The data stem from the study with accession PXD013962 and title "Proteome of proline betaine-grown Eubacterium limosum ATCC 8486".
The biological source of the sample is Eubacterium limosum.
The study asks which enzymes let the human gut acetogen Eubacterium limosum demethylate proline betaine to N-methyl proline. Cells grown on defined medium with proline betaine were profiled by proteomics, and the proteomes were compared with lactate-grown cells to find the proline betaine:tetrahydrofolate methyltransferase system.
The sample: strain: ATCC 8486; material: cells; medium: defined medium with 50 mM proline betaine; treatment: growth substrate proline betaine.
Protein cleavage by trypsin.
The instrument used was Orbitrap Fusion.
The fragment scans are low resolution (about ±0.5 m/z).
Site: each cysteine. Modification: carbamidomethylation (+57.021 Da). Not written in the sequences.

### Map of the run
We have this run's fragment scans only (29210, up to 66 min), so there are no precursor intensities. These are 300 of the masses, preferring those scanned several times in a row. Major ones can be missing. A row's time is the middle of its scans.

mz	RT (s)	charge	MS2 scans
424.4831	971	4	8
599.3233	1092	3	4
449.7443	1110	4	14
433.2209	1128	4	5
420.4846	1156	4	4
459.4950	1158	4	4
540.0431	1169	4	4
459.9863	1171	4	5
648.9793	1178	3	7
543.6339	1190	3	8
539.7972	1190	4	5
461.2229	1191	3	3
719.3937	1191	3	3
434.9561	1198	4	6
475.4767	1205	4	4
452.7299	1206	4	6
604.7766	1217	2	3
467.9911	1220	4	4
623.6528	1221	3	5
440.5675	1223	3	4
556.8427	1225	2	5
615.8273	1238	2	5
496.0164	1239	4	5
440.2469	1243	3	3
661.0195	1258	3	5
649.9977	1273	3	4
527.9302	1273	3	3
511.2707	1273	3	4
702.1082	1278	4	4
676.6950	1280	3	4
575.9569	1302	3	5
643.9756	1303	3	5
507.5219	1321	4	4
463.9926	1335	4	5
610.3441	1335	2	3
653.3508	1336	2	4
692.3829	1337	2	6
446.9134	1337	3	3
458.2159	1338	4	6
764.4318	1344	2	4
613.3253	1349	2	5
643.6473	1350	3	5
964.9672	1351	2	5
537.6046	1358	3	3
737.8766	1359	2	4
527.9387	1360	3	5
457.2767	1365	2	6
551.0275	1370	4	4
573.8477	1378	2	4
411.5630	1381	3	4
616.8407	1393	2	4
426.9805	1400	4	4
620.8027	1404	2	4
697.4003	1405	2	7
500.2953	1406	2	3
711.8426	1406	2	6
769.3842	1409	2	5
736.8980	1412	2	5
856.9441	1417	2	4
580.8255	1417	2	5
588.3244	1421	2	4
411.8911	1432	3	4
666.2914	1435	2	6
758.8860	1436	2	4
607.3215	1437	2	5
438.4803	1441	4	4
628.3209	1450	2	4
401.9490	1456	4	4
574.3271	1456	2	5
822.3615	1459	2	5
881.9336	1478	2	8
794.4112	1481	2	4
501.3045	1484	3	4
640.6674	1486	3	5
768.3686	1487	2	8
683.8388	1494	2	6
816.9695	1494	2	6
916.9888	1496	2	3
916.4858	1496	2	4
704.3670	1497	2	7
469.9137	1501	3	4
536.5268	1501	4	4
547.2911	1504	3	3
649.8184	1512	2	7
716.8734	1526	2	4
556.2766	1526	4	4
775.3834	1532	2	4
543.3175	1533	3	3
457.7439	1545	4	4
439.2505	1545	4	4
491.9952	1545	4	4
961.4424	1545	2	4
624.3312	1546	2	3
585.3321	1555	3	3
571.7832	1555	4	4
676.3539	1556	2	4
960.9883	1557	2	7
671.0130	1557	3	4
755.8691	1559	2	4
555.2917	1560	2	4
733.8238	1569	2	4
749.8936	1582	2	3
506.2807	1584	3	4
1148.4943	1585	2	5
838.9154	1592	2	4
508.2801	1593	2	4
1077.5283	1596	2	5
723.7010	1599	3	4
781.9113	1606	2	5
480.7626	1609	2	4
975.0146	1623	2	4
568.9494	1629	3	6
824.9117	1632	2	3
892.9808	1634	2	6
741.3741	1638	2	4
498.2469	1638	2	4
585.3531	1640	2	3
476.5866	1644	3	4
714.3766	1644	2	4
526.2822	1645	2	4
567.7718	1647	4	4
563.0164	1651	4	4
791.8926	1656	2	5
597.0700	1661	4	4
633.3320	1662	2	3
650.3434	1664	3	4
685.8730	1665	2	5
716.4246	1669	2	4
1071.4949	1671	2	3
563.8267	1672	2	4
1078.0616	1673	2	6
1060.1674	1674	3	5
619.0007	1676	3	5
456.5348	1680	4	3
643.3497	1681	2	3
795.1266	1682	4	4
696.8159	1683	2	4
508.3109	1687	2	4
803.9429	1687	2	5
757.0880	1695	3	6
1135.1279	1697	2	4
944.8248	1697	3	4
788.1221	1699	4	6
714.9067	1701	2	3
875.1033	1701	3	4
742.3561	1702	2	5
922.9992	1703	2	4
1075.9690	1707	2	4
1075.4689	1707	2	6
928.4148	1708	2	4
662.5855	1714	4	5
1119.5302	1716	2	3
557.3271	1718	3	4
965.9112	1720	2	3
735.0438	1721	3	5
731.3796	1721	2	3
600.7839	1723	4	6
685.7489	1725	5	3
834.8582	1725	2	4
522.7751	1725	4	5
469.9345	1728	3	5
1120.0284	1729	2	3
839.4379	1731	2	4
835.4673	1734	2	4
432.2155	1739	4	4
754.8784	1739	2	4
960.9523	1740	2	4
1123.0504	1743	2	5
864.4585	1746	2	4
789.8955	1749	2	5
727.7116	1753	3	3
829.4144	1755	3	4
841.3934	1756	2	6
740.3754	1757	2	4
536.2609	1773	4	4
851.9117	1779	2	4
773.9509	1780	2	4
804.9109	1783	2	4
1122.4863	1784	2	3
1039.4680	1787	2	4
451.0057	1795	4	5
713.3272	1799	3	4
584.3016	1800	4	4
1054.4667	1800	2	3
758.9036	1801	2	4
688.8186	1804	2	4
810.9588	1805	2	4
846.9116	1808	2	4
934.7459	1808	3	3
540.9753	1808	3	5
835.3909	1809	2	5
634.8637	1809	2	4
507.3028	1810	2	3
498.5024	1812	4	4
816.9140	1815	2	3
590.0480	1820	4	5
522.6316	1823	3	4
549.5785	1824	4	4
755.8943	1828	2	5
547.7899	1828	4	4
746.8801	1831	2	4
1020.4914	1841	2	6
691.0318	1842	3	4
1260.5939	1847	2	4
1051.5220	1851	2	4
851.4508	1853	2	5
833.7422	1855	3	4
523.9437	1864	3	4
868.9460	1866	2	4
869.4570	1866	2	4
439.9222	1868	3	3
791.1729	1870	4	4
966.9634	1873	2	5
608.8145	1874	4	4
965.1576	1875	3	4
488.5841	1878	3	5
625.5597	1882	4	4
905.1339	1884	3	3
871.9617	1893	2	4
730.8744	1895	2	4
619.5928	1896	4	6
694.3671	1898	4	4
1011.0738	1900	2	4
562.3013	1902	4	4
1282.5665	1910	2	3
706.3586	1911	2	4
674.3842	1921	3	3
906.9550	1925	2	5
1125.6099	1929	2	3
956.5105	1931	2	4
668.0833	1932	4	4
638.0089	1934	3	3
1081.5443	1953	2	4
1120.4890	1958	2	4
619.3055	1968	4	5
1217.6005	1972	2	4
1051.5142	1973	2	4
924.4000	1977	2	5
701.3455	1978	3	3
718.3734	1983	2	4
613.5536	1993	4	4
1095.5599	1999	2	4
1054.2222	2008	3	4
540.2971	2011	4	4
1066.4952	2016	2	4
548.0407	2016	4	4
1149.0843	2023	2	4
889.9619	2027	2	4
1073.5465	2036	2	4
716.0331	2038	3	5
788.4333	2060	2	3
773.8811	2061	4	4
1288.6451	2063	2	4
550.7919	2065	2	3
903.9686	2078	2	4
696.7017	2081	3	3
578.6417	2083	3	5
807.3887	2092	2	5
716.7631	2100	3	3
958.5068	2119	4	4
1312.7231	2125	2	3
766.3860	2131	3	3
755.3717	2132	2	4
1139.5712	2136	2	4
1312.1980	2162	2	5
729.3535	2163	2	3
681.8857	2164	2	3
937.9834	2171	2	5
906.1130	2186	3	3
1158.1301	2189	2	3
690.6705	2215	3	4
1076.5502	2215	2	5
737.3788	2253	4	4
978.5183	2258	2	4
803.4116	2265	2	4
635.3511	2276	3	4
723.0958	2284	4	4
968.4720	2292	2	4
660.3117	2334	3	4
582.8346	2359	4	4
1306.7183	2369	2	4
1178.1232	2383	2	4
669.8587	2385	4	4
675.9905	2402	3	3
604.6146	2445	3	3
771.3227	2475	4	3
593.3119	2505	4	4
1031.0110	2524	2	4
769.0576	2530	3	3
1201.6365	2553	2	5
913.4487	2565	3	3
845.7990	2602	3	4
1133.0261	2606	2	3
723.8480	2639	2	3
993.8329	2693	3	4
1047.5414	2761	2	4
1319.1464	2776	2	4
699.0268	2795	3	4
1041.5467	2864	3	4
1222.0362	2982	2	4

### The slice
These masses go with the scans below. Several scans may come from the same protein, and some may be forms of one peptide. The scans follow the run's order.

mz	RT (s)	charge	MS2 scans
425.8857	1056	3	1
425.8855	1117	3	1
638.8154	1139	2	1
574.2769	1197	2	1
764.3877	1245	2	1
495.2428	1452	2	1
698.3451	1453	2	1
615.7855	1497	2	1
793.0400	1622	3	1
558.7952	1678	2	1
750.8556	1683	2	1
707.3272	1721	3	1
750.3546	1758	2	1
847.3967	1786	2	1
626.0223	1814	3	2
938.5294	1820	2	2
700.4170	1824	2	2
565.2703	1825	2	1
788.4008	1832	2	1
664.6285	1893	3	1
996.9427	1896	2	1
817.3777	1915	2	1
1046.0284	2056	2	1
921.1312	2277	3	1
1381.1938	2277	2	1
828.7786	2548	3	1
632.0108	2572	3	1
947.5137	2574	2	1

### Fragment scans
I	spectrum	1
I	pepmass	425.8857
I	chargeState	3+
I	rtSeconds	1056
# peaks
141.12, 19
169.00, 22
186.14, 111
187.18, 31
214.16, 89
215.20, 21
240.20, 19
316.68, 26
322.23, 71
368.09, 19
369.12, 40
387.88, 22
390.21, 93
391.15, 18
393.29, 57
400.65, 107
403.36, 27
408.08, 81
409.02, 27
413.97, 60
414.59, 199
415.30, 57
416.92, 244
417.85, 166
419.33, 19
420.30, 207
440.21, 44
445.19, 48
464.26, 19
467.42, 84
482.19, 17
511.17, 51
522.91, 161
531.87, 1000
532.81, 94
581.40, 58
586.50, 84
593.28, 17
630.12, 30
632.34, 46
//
Suggested sequence: NVEVSDEEVKK
Confidence in the match: confident
Protein: Foldase (B2M23_20315, A0AAC9W4V7)
Labelled peaks: 186.14 [a2]; 214.16 [b2]; 316.68 [y5^2]; 420.30 [p-H2O^3]; 467.42 [y8^2]; 522.91 [y9-H2O^2]; 531.87 [y9^2]; 581.40 [y10^2]; 632.34 [y5]

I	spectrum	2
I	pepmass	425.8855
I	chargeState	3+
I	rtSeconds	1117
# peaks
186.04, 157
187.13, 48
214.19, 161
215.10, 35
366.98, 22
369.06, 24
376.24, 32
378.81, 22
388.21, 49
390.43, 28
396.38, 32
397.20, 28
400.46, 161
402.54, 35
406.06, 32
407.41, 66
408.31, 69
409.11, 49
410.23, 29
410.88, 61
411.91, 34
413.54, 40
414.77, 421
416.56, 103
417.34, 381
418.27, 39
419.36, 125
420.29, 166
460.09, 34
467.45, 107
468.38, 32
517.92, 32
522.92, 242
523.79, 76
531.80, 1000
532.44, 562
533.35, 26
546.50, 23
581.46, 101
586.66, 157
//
The same precursor as scan 1. Shared peaks include that scan's b2, y8^2, y9^2 and y10^2.
Suggested sequence: NVEVSDEEVKK
Confidence in the match: probable
Protein: Foldase (B2M23_20315, A0AAC9W4V7)
Labelled peaks: 186.04 [a2]; 214.19 [b2]; 420.29 [p-H2O^3]; 467.45 [y8^2]; 522.92 [y9-H2O^2]; 531.80 [y9^2]; 581.46 [y10^2]

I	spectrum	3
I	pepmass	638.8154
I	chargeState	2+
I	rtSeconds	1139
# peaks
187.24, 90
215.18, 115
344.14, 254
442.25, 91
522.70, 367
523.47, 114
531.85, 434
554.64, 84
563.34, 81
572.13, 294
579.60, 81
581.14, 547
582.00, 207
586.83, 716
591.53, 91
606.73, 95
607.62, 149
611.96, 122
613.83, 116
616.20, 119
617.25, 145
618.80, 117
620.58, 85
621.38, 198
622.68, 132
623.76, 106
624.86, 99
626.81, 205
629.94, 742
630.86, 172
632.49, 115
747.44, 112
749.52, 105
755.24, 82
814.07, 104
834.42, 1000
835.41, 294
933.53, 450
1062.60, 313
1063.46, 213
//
Relative to scan 1, this peptide measures about 0.98 Da heavier. Shared peaks include scan 1's y5, y9^2 and y10^2.
Suggested sequence: N(deam)VEVSDEEVKK
Confidence in the match: confident
Protein: Foldase (B2M23_20315, A0AAC9W4V7)
Labelled peaks: 187.24 [a2]; 215.18 [b2]; 344.14 [b3]; 531.85 [y9^2]; 581.14 [y10^2]; 629.94 [p-H2O^2]; 632.49 [y5]; 747.44 [y6]; 834.42 [y7]; 835.41 [y7 isotope]; 933.53 [y8]; 1062.60 [y9]; 1063.46 [y9 isotope]

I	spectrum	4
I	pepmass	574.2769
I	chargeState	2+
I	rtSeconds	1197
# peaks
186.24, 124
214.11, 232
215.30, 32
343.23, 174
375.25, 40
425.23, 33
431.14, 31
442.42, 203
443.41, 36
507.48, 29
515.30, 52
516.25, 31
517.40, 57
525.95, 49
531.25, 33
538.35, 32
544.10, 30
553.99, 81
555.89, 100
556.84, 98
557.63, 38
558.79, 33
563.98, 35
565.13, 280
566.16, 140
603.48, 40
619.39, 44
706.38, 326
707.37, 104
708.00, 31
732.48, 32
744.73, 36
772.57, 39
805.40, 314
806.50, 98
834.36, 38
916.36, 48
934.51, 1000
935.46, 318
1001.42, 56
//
Suggested sequence: NVEVSDEEVK
Confidence in the match: confident
Protein: Foldase (B2M23_20315, A0AAC9W4V7)
Labelled peaks: 186.24 [a2]; 214.11 [b2]; 343.23 [b3]; 375.25 [y3]; 425.23 [b4-NH3]; 442.42 [b4]; 443.41 [b4 isotope]; 517.40 [y9^2]; 565.13 [p-H2O^2]; 619.39 [y5]; 706.38 [y6]; 707.37 [y6 isotope]; 805.40 [y7]; 806.50 [y7 isotope]; 934.51 [y8]; 935.46 [y8 isotope]; 1001.42 [b9]

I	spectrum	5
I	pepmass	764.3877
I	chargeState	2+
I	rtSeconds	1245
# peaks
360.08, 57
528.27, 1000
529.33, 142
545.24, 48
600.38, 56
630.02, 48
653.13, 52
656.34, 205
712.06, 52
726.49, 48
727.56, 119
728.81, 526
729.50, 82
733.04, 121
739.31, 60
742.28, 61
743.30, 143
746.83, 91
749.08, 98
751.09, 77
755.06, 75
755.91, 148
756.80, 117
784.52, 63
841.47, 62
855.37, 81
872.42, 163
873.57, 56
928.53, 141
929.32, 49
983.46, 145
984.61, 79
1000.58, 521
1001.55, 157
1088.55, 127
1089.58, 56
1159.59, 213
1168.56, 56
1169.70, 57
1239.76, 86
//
Suggested sequence: VGIVACSNAQPAANR
Confidence in the match: confident
Protein: LD-carboxypeptidase (PTZ04_09260, A0ABT5UNG1)
Labelled peaks: 360.08 [y3]; 528.27 [y5]; 529.33 [y5 isotope]; 600.38 [b6]; 630.02 [y12^2]; 656.34 [y6]; 727.56 [y7]; 784.52 [b8-NH3]; 841.47 [y8]; 855.37 [b9-NH3]; 872.42 [b9]; 873.57 [b9 isotope]; 928.53 [y9]; 983.46 [b10-NH3]; 984.61 [b10-NH3 isotope]; 1000.58 [b10]; 1001.55 [b10 isotope]; 1088.55 [y10]; 1089.58 [y10 isotope]; 1159.59 [y11]; 1168.56 [b12]; 1239.76 [b13]

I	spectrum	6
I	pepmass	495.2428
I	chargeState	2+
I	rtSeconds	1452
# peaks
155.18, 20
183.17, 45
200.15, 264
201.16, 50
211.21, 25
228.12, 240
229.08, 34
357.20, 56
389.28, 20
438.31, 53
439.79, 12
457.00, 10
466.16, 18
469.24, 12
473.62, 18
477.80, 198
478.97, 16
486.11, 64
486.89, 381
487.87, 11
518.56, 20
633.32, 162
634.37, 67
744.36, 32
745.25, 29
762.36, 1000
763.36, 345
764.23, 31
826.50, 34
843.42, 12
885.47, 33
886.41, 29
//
Suggested sequence: NLEDELEK
Confidence in the match: confident
Protein: Glutamine--fructose-6-phosphate aminotransferase [isomerizing] (glmS, A0ABT5UNZ4)
Labelled peaks: 200.15 [a2]; 211.21 [b2-NH3]; 228.12 [b2]; 357.20 [b3]; 389.28 [y3]; 438.31 [y7^2]; 633.32 [y5]; 634.37 [y5 isotope]; 744.36 [y6-H2O]; 762.36 [y6]; 763.36 [y6 isotope]; 826.50 [b7-NH3]; 843.42 [b7]

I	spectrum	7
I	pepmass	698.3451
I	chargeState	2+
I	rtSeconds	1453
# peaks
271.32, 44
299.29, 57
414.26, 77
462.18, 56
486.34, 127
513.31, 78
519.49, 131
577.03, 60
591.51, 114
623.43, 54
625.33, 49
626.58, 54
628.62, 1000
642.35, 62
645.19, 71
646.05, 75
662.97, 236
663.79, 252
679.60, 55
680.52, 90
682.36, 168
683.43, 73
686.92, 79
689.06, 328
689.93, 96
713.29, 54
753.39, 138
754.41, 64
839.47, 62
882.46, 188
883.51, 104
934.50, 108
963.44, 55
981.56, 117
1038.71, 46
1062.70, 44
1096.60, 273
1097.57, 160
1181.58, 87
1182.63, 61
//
Suggested sequence: no peptide assigned

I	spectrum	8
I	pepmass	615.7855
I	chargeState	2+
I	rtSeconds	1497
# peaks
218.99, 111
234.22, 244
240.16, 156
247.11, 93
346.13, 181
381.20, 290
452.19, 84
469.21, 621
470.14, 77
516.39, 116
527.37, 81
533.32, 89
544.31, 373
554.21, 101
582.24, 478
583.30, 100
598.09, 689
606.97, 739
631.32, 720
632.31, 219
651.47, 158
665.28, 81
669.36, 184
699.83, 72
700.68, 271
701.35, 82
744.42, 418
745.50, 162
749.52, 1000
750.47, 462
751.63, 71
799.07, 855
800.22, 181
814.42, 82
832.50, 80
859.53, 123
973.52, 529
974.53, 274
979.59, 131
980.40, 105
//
Suggested sequence: EQGGDLSYFSK
Confidence in the match: confident
Protein: Foldase (B2M23_20315, A0AAC9W4V7)
Labelled peaks: 234.22 [y2]; 240.16 [b2-H2O]; 381.20 [y3]; 469.21 [b5-H2O]; 527.37 [y4-NH3]; 544.31 [y4]; 582.24 [b6-H2O]; 606.97 [p-H2O^2]; 631.32 [y5]; 632.31 [y5 isotope]; 669.36 [b7-H2O]; 744.42 [y6]; 745.50 [y6 isotope]; 832.50 [b8-H2O]; 859.53 [y7]; 973.52 [y9]; 974.53 [y9 isotope]

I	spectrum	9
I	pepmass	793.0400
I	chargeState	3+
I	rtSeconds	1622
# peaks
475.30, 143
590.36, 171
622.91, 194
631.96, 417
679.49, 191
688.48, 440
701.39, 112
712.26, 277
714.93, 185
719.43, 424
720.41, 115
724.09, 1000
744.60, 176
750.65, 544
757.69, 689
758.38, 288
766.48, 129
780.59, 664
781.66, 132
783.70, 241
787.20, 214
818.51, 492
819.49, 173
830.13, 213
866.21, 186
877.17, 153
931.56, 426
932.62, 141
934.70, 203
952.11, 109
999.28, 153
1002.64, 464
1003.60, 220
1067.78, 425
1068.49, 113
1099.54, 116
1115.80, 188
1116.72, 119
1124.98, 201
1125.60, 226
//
Suggested sequence: KDHEDESEEYLALVEDAKEK
Confidence in the match: confident
Protein: Foldase (B2M23_20315, A0AAC9W4V7)
Labelled peaks: 475.30 [y4]; 590.36 [y5]; 622.91 [b10-H2O^2]; 631.96 [b10^2]; 679.49 [b11-H2O^2]; 688.48 [b11^2]; 701.39 [y6-H2O or b18^3]; 712.26 [y18^3]; 714.93 [b12-H2O^2]; 719.43 [y6]; 720.41 [y6 isotope]; 724.09 [b12^2]; 750.65 [y19^3]; 780.59 [b13^2]; 787.20 [p-H2O^3]; 818.51 [y7]; 819.49 [y7 isotope]; 830.13 [b14^2]; 877.17 [y15^2]; 931.56 [y8]; 932.62 [y8 isotope]; 934.70 [y16^2]; 952.11 [b16^2]; 999.28 [y17^2]; 1002.64 [y9]; 1003.60 [y9 isotope]; 1067.78 [y18^2]; 1099.54 [b9]; 1124.98 [y19^2]

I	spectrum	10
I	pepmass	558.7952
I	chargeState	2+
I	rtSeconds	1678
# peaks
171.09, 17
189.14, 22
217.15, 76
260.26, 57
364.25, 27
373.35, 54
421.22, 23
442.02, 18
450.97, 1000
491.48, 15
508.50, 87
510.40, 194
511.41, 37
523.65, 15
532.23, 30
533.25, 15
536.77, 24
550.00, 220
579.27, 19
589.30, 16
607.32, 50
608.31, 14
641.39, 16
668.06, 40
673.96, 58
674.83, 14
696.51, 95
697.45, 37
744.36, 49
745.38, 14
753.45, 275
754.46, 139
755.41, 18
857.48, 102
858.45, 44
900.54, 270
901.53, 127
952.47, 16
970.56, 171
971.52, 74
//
Suggested sequence: TDFGWHIIK
Confidence in the match: confident
Protein: Foldase (B2M23_20315, A0AAC9W4V7)
Labelled peaks: 189.14 [a2]; 217.15 [b2]; 260.26 [y2]; 364.25 [b3]; 373.35 [y3]; 421.22 [b4]; 450.97 [y7^2]; 508.50 [y8^2]; 510.40 [y4]; 511.41 [y4 isotope]; 550.00 [p-H2O^2]; 589.30 [b5-H2O]; 607.32 [b5]; 608.31 [b5 isotope]; 696.51 [y5]; 697.45 [y5 isotope]; 744.36 [b6]; 745.38 [b6 isotope]; 753.45 [y6]; 754.46 [y6 isotope]; 857.48 [b7]; 858.45 [b7 isotope]; 900.54 [y7]; 901.53 [y7 isotope]; 970.56 [b8]; 971.52 [b8 isotope]

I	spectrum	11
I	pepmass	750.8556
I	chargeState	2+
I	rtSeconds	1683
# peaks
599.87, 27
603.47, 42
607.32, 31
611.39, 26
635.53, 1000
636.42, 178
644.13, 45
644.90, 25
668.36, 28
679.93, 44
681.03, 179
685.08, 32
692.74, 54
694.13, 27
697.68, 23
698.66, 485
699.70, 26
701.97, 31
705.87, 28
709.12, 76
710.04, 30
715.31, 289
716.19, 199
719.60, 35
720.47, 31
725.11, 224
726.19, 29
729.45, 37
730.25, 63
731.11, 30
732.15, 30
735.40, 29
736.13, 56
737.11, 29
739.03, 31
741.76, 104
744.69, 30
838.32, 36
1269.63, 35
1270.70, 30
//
Suggested sequence: no reliable match

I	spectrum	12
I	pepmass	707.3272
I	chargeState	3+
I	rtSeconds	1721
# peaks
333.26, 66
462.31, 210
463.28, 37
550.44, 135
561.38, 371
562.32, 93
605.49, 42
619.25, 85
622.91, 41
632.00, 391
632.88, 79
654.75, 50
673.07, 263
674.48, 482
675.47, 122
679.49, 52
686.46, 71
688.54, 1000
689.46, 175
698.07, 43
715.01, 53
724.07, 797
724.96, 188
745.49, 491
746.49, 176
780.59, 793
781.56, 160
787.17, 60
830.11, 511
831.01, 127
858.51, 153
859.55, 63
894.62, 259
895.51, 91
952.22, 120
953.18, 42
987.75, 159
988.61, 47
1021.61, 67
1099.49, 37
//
Against scan 9, this peptide measures about 257.14 Da lighter. Recurring here: that scan's b9, b10^2, b11^2, b12^2, b13^2, b14^2 and b16^2. Moved by the same mass: scan 9's y5 to 333.26 (y3 here), y6 to 462.31 (y4 here), y7 to 561.38 (y5 here), y8 to 674.48 (y6 here), y9 to 745.49 (y7 here).
Suggested sequence: KDHEDESEEYLALVEDAK
Confidence in the match: confident
Protein: Foldase (B2M23_20315, A0AAC9W4V7)
Labelled peaks: 333.26 [y3]; 462.31 [y4]; 463.28 [y4 isotope]; 550.44 [b9^2]; 561.38 [y5]; 562.32 [y5 isotope]; 622.91 [b10-H2O^2]; 632.00 [b10^2]; 674.48 [y6]; 675.47 [y6 isotope]; 679.49 [b11-H2O^2]; 688.54 [b11^2]; 715.01 [b12-H2O^2]; 724.07 [b12^2]; 745.49 [y7]; 746.49 [y7 isotope]; 780.59 [b13^2]; 830.11 [b14^2]; 858.51 [y8]; 859.55 [y8 isotope]; 894.62 [b15^2]; 952.22 [b16^2]; 987.75 [b17^2 or y17-H2O^2]; 1021.61 [y9]; 1099.49 [b9]

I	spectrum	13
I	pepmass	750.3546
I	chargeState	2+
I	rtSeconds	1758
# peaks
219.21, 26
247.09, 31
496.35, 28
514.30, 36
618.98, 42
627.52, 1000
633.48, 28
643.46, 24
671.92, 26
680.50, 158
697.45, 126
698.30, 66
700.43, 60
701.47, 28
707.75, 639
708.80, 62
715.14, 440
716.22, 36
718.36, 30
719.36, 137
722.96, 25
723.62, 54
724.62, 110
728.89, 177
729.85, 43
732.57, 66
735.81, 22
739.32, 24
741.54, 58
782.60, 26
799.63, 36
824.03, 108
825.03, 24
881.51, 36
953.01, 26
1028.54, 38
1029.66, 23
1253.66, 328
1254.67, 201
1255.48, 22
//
Suggested sequence: M(ox)VPQFENAAFAMK
Confidence in the match: probable
Protein: Foldase (B2M23_20315, A0AAC9W4V7)
Labelled peaks: 219.21 [a2]; 247.09 [b2]; 496.35 [y4]; 627.52 [y11^2]; 741.54 [p-H2O^2]; 881.51 [y8]; 1028.54 [y9]; 1029.66 [y9 isotope]; 1253.66 [y11]; 1254.67 [y11 isotope]

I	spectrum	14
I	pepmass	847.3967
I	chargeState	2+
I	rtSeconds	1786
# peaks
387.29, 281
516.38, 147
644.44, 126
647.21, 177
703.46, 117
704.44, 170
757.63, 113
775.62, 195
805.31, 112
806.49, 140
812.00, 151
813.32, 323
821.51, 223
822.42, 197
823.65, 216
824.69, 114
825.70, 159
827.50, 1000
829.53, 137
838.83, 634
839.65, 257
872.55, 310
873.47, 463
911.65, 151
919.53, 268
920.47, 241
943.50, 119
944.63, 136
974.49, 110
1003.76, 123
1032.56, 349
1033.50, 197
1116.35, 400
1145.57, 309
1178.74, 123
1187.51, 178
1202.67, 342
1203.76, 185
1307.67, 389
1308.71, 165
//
Suggested sequence: GSYALGILCNEEPDR
Confidence in the match: probable
Protein: Glutamine--fructose-6-phosphate aminotransferase [isomerizing] (glmS, A0ABT5UNZ4)
Labelled peaks: 387.29 [y3]; 516.38 [y4]; 644.44 [b7-H2O]; 775.62 [b8 or y13^2]; 838.83 [p-H2O^2]; 919.53 [y7]; 1032.56 [y8]; 1033.50 [y8 isotope]; 1145.57 [y9]; 1178.74 [b11]; 1202.67 [y10]; 1203.76 [y10 isotope]; 1307.67 [b12]; 1308.71 [b12 isotope]

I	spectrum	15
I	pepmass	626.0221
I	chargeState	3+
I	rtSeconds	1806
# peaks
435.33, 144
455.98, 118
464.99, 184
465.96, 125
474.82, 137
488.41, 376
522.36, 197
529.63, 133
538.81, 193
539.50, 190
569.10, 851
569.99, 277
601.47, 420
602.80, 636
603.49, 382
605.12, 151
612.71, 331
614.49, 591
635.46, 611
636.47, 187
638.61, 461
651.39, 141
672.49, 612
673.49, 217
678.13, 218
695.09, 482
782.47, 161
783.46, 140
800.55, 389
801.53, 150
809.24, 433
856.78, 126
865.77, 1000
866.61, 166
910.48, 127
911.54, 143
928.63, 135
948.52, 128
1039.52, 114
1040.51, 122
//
Suggested sequence: ASHILLPSEQQAIDIIK
Confidence in the match: confident
Protein: Foldase (B2M23_20315, A0AAC9W4V7)
Labelled peaks: 455.98 [y8-H2O^2]; 464.99 [y8^2]; 474.82 [b9^2]; 488.41 [y4]; 522.36 [b5]; 529.63 [y9^2]; 538.81 [b10^2]; 601.47 [y5]; 602.80 [b11^2 or y16^3]; 635.46 [b6]; 636.47 [b6 isotope]; 638.61 [b12^2]; 672.49 [y6]; 673.49 [y6 isotope]; 678.13 [y12^2]; 695.09 [b13^2]; 800.55 [y7]; 809.24 [b15^2]; 856.78 [b16-H2O^2]; 865.77 [b16^2]; 911.54 [y8-NH3]; 928.63 [y8]; 948.52 [b9]

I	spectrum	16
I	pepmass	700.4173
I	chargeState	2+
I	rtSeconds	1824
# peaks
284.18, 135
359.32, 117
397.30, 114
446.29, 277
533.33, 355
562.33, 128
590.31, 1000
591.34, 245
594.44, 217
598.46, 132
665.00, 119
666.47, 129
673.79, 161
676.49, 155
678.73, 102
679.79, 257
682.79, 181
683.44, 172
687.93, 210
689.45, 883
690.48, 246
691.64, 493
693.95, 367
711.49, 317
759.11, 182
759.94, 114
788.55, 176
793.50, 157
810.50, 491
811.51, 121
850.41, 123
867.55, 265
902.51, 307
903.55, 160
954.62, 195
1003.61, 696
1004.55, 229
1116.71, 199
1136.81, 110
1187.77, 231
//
Suggested sequence: VLAITNVVGSSIAR
Confidence in the match: confident
Protein: Glutamine--fructose-6-phosphate aminotransferase [isomerizing] (glmS, A0ABT5UNZ4)
Labelled peaks: 284.18 [b3]; 359.32 [y3]; 397.30 [b4]; 446.29 [y4]; 533.33 [y5]; 590.31 [y6]; 591.34 [y6 isotope]; 594.44 [b6-H2O]; 683.44 [a7]; 689.45 [y7]; 690.48 [y7 isotope]; 691.64 [p-H2O^2]; 711.49 [b7]; 788.55 [y8]; 793.50 [b8-NH3]; 810.50 [b8]; 811.51 [b8 isotope]; 867.55 [b9]; 902.51 [y9]; 903.55 [y9 isotope]; 954.62 [b10]; 1003.61 [y10]; 1004.55 [y10 isotope]; 1116.71 [y11]; 1187.77 [y12]

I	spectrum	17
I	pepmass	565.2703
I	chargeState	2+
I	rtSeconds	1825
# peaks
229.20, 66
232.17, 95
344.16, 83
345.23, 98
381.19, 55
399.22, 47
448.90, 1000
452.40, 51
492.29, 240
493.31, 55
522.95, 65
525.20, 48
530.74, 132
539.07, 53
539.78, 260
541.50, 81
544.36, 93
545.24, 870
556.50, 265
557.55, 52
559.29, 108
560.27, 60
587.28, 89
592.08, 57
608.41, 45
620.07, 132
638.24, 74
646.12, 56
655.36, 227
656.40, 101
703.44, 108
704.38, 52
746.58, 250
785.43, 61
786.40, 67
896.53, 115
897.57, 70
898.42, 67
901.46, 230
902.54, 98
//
Suggested sequence: IDDMYFIGR
Confidence in the match: confident
Protein: Glutamine--fructose-6-phosphate aminotransferase [isomerizing] (glmS, A0ABT5UNZ4)
Labelled peaks: 229.20 [b2]; 232.17 [y2]; 344.16 [b3]; 345.23 [y3]; 492.29 [y4]; 493.31 [y4 isotope]; 556.50 [p-H2O^2]; 638.24 [b5]; 655.36 [y5]; 656.40 [y5 isotope]; 785.43 [b6]; 786.40 [y6]; 898.42 [b7]; 901.46 [y7]; 902.54 [y7 isotope]

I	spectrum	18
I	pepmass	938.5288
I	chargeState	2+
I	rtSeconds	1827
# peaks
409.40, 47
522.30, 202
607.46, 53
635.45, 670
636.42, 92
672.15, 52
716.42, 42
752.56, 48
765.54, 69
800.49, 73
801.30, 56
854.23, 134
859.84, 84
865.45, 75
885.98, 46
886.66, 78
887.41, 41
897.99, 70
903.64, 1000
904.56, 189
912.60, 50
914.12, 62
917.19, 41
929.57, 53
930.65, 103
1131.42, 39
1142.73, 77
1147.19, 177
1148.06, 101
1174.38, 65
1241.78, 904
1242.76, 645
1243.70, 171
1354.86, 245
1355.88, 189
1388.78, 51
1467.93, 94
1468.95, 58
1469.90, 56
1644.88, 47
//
The same neutral mass as scan 15, in a different charge state and at about the same time. The peaks in common include that scan's b5, b6 and y7.
Suggested sequence: ASHILLPSEQQAIDIIK
Confidence in the match: confident
Protein: Foldase (B2M23_20315, A0AAC9W4V7)
Labelled peaks: 409.40 [b4]; 522.30 [b5]; 607.46 [a6]; 635.45 [b6]; 636.42 [b6 isotope]; 752.56 [b14^2]; 800.49 [y7]; 859.84 [y15^2]; 929.57 [p-H2O^2]; 1241.78 [y11]; 1242.76 [y11 isotope]; 1354.86 [y12]; 1355.88 [y12 isotope]; 1388.78 [b13]; 1467.93 [y13]; 1468.95 [y13 isotope]

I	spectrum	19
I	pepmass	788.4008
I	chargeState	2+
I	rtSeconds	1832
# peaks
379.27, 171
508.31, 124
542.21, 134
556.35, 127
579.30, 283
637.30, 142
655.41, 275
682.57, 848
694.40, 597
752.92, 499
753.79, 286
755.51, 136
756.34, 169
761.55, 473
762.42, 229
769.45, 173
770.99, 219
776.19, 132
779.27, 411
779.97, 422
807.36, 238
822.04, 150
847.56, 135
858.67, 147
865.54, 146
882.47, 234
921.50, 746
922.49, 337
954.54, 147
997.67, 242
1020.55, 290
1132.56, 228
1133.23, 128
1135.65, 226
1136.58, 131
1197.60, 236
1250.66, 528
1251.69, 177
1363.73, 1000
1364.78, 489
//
Suggested sequence: IVLDDVNLDAETMK
Confidence in the match: confident
Protein: Glutamine--fructose-6-phosphate aminotransferase [isomerizing] (glmS, A0ABT5UNZ4)
Labelled peaks: 379.27 [y3]; 508.31 [y4]; 556.35 [b5]; 579.30 [y5]; 637.30 [b6-H2O]; 655.41 [b6]; 682.57 [y12^2]; 694.40 [y6]; 769.45 [b7]; 779.27 [p-H2O^2]; 807.36 [y7]; 865.54 [b8-NH3]; 882.47 [b8]; 921.50 [y8]; 922.49 [y8 isotope]; 997.67 [b9]; 1020.55 [y9]; 1135.65 [y10]; 1136.58 [y10 isotope]; 1197.60 [b11]; 1250.66 [y11]; 1251.69 [y11 isotope]; 1363.73 [y12]; 1364.78 [y12 isotope]

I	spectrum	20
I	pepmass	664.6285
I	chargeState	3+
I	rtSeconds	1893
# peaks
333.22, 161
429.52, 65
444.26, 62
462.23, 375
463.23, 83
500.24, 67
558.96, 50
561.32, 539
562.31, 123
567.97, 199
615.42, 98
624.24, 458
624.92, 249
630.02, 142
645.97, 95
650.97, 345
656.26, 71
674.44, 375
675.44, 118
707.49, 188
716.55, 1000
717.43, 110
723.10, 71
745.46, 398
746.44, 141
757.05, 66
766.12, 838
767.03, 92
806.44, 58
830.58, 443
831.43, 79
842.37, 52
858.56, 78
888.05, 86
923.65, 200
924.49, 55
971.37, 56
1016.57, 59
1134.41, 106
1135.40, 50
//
Compared with scan 12, this peptide measures about 128.10 Da lighter. The peaks in common include that scan's y3, y4, y5, y6, y7 and y8. Moved by the same mass, divided by the ion's charge: that scan's b9 to 971.37 (b8 here), b10^2 to 567.97 (b9^2 here), b11^2 to 624.24 (b10^2 here), b13^2 to 716.55 (b12^2 here), b14^2 to 766.12 (b13^2 here).
Suggested sequence: DHEDESEEYLALVEDAK
Confidence in the match: confident
Protein: Foldase (B2M23_20315, A0AAC9W4V7)
Labelled peaks: 333.22 [y3]; 444.26 [y4-H2O]; 462.23 [y4]; 463.23 [y4 isotope]; 558.96 [b9-H2O^2]; 561.32 [y5]; 562.31 [y5 isotope]; 567.97 [b9^2]; 615.42 [b10-H2O^2]; 624.24 [b10^2]; 650.97 [b11-H2O^2]; 674.44 [y6]; 675.44 [y6 isotope]; 707.49 [b12-H2O^2]; 716.55 [b12^2]; 745.46 [y7]; 746.44 [y7 isotope]; 757.05 [b13-H2O^2]; 766.12 [b13^2]; 830.58 [b14^2]; 842.37 [b7]; 858.56 [y8]; 888.05 [b15^2]; 923.65 [b16^2]; 971.37 [b8]; 1134.41 [b9]; 1135.40 [b9 isotope]

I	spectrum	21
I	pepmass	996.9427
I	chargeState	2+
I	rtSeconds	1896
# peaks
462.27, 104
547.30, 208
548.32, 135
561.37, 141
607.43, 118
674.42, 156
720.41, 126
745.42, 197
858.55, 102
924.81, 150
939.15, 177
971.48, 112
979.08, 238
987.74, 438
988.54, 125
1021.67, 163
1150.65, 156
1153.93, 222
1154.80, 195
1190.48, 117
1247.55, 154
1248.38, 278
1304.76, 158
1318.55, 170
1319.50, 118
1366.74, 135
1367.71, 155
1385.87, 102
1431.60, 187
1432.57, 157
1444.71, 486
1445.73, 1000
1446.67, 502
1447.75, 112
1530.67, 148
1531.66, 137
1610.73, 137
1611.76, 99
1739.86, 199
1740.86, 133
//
Suggested sequence: DHEDESEEYLALVEDAK selected as M+1
Confidence in the match: confident
Protein: Foldase (B2M23_20315, A0AAC9W4V7)
Labelled peaks: 462.27 [y4]; 561.37 [y5]; 674.42 [y6]; 745.42 [y7]; 858.55 [y8]; 939.15 [y16^2]; 971.48 [b8]; 987.74 [p-H2O^2]; 1021.67 [y9]; 1150.65 [y10]; 1247.55 [b10]; 1318.55 [b11]; 1319.50 [b11 isotope]; 1366.74 [y12]; 1431.60 [b12]; 1432.57 [b12 isotope]; 1530.67 [b13]; 1531.66 [b13 isotope]; 1610.73 [y14]; 1611.76 [y14 isotope]; 1739.86 [y15]; 1740.86 [y15 isotope]

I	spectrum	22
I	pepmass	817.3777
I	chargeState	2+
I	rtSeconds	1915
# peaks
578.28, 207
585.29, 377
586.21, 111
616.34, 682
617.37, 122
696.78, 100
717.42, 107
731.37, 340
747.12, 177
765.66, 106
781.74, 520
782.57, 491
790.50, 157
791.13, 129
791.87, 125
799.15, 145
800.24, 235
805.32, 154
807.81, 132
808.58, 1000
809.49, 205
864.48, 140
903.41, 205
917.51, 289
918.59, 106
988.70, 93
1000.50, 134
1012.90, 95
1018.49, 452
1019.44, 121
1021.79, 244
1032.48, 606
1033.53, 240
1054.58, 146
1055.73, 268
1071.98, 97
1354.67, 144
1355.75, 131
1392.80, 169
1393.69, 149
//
Suggested sequence: QIFNVDWDPGDAEK
Confidence in the match: probable
Protein: Glutamine--fructose-6-phosphate aminotransferase [isomerizing] (glmS, A0ABT5UNZ4)
Labelled peaks: 585.29 [b5-NH3]; 586.21 [b5-NH3 isotope]; 616.34 [y6]; 617.37 [y6 isotope]; 696.78 [y12^2]; 717.42 [b6]; 731.37 [y7]; 808.58 [p-H2O^2]; 903.41 [b7]; 917.51 [y8]; 918.59 [y8 isotope]; 1000.50 [b8-H2O]; 1018.49 [b8]; 1019.44 [b8 isotope]; 1032.48 [y9]; 1033.53 [y9 isotope]; 1392.80 [y12]; 1393.69 [y12 isotope]

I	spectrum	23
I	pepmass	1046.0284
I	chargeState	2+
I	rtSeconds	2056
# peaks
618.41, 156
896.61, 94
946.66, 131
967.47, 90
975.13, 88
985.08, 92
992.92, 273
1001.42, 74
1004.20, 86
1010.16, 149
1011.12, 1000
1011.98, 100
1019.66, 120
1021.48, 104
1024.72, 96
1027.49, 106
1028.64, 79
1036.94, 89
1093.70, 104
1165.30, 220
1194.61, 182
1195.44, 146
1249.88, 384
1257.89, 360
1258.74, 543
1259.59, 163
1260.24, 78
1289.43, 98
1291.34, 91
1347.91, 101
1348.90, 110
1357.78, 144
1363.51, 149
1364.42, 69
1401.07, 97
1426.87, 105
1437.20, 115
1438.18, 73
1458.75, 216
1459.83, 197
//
Suggested sequence: unidentified

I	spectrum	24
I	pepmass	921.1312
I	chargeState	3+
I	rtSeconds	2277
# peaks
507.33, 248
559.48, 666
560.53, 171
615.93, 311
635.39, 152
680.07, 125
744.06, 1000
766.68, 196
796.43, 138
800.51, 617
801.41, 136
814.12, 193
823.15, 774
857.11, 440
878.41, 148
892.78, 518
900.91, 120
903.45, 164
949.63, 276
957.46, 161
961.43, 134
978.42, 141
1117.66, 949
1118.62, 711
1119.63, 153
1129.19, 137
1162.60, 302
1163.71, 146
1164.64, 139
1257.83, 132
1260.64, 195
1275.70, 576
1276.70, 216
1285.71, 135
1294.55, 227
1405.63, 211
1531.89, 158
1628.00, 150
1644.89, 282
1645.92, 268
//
Suggested sequence: EIYNTDLEALIQQLPQEQQGQFR
Confidence in the match: confident
Protein: Foldase (B2M23_20315, A0AAC9W4V7)
Labelled peaks: 507.33 [y4]; 559.48 [y9^2]; 615.93 [y10^2]; 635.39 [y5]; 680.07 [y11^2]; 744.06 [y12^2]; 766.68 [b13^2]; 800.51 [y13^2]; 814.12 [b14-H2O^2]; 823.15 [b14^2]; 857.11 [y14^2]; 892.78 [y15^2]; 957.46 [y16^2]; 961.43 [b8-NH3]; 978.42 [b8]; 1117.66 [y9]; 1118.62 [y9 isotope]; 1162.60 [b10]; 1163.71 [b10 isotope]; 1275.70 [b11]; 1276.70 [b11 isotope]; 1294.55 [b22^2]; 1531.89 [b13]; 1644.89 [b14]; 1645.92 [b14 isotope]

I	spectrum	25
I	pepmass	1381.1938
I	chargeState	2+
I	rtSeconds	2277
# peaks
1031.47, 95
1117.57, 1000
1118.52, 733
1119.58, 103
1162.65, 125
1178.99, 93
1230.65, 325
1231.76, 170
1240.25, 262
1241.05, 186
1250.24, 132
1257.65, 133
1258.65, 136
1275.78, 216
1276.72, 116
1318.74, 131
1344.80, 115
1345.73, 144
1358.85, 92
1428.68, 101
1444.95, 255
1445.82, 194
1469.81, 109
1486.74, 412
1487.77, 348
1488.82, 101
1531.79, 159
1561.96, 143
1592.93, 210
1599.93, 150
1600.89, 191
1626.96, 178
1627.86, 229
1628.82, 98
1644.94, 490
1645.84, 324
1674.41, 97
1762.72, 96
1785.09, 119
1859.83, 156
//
The same neutral mass as scan 24, in a different charge state and at about the same time. Shared peaks include scan 24's b10, b11, b13, b14 and y9.
Suggested sequence: EIYNTDLEALIQQLPQEQQGQFR
Confidence in the match: probable
Protein: Foldase (B2M23_20315, A0AAC9W4V7)
Labelled peaks: 1031.47 [b9-H2O]; 1117.57 [y9]; 1118.52 [y9 isotope]; 1162.65 [b10]; 1230.65 [y10]; 1231.76 [y10 isotope]; 1257.65 [b11-H2O]; 1258.65 [b11-NH3]; 1275.78 [b11]; 1276.72 [b11 isotope]; 1358.85 [y11]; 1486.74 [y12]; 1487.77 [y12 isotope]; 1531.79 [b13]; 1599.93 [y13]; 1626.96 [b14-H2O]; 1627.86 [b14-NH3]; 1628.82 [b14-NH3 isotope]; 1644.94 [b14]; 1645.84 [b14 isotope]

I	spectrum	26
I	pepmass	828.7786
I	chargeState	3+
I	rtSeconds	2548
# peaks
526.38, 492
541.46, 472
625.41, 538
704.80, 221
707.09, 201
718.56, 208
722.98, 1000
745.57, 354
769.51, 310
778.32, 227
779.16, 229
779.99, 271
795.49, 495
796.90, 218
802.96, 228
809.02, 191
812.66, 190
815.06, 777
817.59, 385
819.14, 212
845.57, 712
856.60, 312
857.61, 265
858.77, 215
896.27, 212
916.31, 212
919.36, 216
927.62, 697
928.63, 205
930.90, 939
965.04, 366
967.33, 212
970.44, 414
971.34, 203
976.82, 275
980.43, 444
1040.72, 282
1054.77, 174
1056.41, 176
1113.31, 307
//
Suggested sequence: DSPLIVGLGEGENYIASDIPAILK
Confidence in the match: probable
Protein: Glutamine--fructose-6-phosphate aminotransferase [isomerizing] (glmS, A0ABT5UNZ4)
Labelled peaks: 526.38 [b5]; 541.46 [y5]; 625.41 [b6]; 722.98 [b14^2]; 769.51 [y7]; 795.49 [b8]; 815.06 [b16^2]; 845.57 [y16^2]; 856.60 [y8]; 916.31 [b18^2]; 927.62 [y9]; 928.63 [y9 isotope]; 930.90 [y18^2]; 980.43 [y19^2]; 1040.72 [y10]; 1113.31 [b22^2]

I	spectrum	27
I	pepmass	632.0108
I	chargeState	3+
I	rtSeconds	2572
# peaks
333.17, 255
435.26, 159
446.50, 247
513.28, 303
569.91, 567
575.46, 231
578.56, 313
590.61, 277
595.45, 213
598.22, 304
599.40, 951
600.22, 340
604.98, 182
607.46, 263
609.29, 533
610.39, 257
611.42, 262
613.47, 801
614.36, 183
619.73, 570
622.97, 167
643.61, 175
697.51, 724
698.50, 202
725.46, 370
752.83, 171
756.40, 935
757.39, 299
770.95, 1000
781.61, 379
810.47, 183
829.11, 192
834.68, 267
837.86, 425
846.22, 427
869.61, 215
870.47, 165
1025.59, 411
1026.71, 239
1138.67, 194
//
Suggested sequence: LLEELVAQELFYLEGK
Confidence in the match: confident
Protein: Foldase (B2M23_20315, A0AAC9W4V7)
Labelled peaks: 333.17 [y3]; 435.26 [y7^2]; 513.28 [b9^2]; 569.91 [b10^2]; 598.22 [b5]; 599.40 [y10^2]; 609.29 [y5]; 610.39 [y5 isotope]; 643.61 [b11^2]; 697.51 [b6]; 698.50 [b6 isotope]; 756.40 [y6]; 757.39 [y6 isotope]; 781.61 [b13^2]; 834.68 [y14^2]; 846.22 [b14^2]; 869.61 [y7]; 1025.59 [b9]; 1026.71 [b9 isotope]; 1138.67 [b10]

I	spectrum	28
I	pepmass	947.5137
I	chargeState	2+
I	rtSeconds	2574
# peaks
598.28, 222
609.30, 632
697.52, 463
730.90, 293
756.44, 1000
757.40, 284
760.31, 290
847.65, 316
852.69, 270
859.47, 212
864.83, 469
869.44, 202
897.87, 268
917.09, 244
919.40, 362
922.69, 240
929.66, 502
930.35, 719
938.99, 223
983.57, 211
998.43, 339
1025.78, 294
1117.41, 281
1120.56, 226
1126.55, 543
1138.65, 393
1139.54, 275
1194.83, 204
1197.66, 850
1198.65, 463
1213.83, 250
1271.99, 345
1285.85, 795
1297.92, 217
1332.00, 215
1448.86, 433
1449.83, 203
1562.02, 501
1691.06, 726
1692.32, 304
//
The same neutral mass as scan 27, at another charge and at about the same time. Shared peaks include that scan's b5, b6, b9, b10, y5, y6 and y7.
Suggested sequence: LLEELVAQELFYLEGK
Confidence in the match: confident
Protein: Foldase (B2M23_20315, A0AAC9W4V7)
Labelled peaks: 598.28 [b5]; 609.30 [y5]; 697.52 [b6]; 756.44 [y6]; 757.40 [y6 isotope]; 869.44 [y7]; 998.43 [y8]; 1025.78 [b9]; 1120.56 [b10-H2O]; 1126.55 [y9]; 1138.65 [b10]; 1139.54 [b10 isotope]; 1197.66 [y10]; 1198.65 [y10 isotope]; 1285.85 [b11]; 1448.86 [b12]; 1449.83 [b12 isotope]; 1562.02 [b13]; 1691.06 [b14]

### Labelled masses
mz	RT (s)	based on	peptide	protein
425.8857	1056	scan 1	NVEVSDEEVKK	Foldase (A0AAC9W4V7)
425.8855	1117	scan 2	NVEVSDEEVKK	Foldase (A0AAC9W4V7)
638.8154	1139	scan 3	N(deam)VEVSDEEVKK	Foldase (A0AAC9W4V7)
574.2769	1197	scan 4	NVEVSDEEVK	Foldase (A0AAC9W4V7)
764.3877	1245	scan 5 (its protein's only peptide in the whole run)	VGIVACSNAQPAANR	LD-carboxypeptidase (A0ABT5UNG1) (rests on one peptide)
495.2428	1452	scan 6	NLEDELEK	glmS
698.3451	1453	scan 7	no label	-
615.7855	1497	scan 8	EQGGDLSYFSK	Foldase (A0AAC9W4V7)
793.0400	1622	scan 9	KDHEDESEEYLALVEDAKEK	Foldase (A0AAC9W4V7)
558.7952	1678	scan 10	TDFGWHIIK	Foldase (A0AAC9W4V7)
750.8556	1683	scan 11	no label	-
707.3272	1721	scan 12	KDHEDESEEYLALVEDAK	Foldase (A0AAC9W4V7)
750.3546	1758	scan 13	M(ox)VPQFENAAFAMK	Foldase (A0AAC9W4V7)
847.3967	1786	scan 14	GSYALGILCNEEPDR	glmS
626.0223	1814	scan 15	ASHILLPSEQQAIDIIK	Foldase (A0AAC9W4V7)
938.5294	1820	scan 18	ASHILLPSEQQAIDIIK	Foldase (A0AAC9W4V7)
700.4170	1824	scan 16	VLAITNVVGSSIAR	glmS
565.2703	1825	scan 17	IDDMYFIGR	glmS
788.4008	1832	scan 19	IVLDDVNLDAETMK	glmS
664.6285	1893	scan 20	DHEDESEEYLALVEDAK	Foldase (A0AAC9W4V7)
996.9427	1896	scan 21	DHEDESEEYLALVEDAK selected as M+1	Foldase (A0AAC9W4V7)
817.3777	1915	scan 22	QIFNVDWDPGDAEK	glmS
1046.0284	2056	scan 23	no label	-
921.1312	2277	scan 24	EIYNTDLEALIQQLPQEQQGQFR	Foldase (A0AAC9W4V7)
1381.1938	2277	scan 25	EIYNTDLEALIQQLPQEQQGQFR	Foldase (A0AAC9W4V7)
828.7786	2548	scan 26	DSPLIVGLGEGENYIASDIPAILK	glmS
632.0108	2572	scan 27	LLEELVAQELFYLEGK	Foldase (A0AAC9W4V7)
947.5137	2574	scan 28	LLEELVAQELFYLEGK	Foldase (A0AAC9W4V7)

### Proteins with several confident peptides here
- Scans 1, 2, 3, 4, 8, 9, 10, 12, 13, 15, 18, 20, 21, 24, 25, 27 and 28: 11 peptides of Foldase (B2M23_20315, A0AAC9W4V7). These scans cover residues 13-35, 43-78, 91-101, 118-134, 157-167, 170-182 and 193-201 of its 253 residues.
- Scans 6, 14, 16, 17, 19, 22 and 26: 7 peptides of Glutamine--fructose-6-phosphate aminotransferase [isomerizing] (glmS, A0ABT5UNZ4). These scans cover residues 54-61, 155-169, 176-199, 233-246, 277-290, 369-382 and 464-472 of its 608 residues.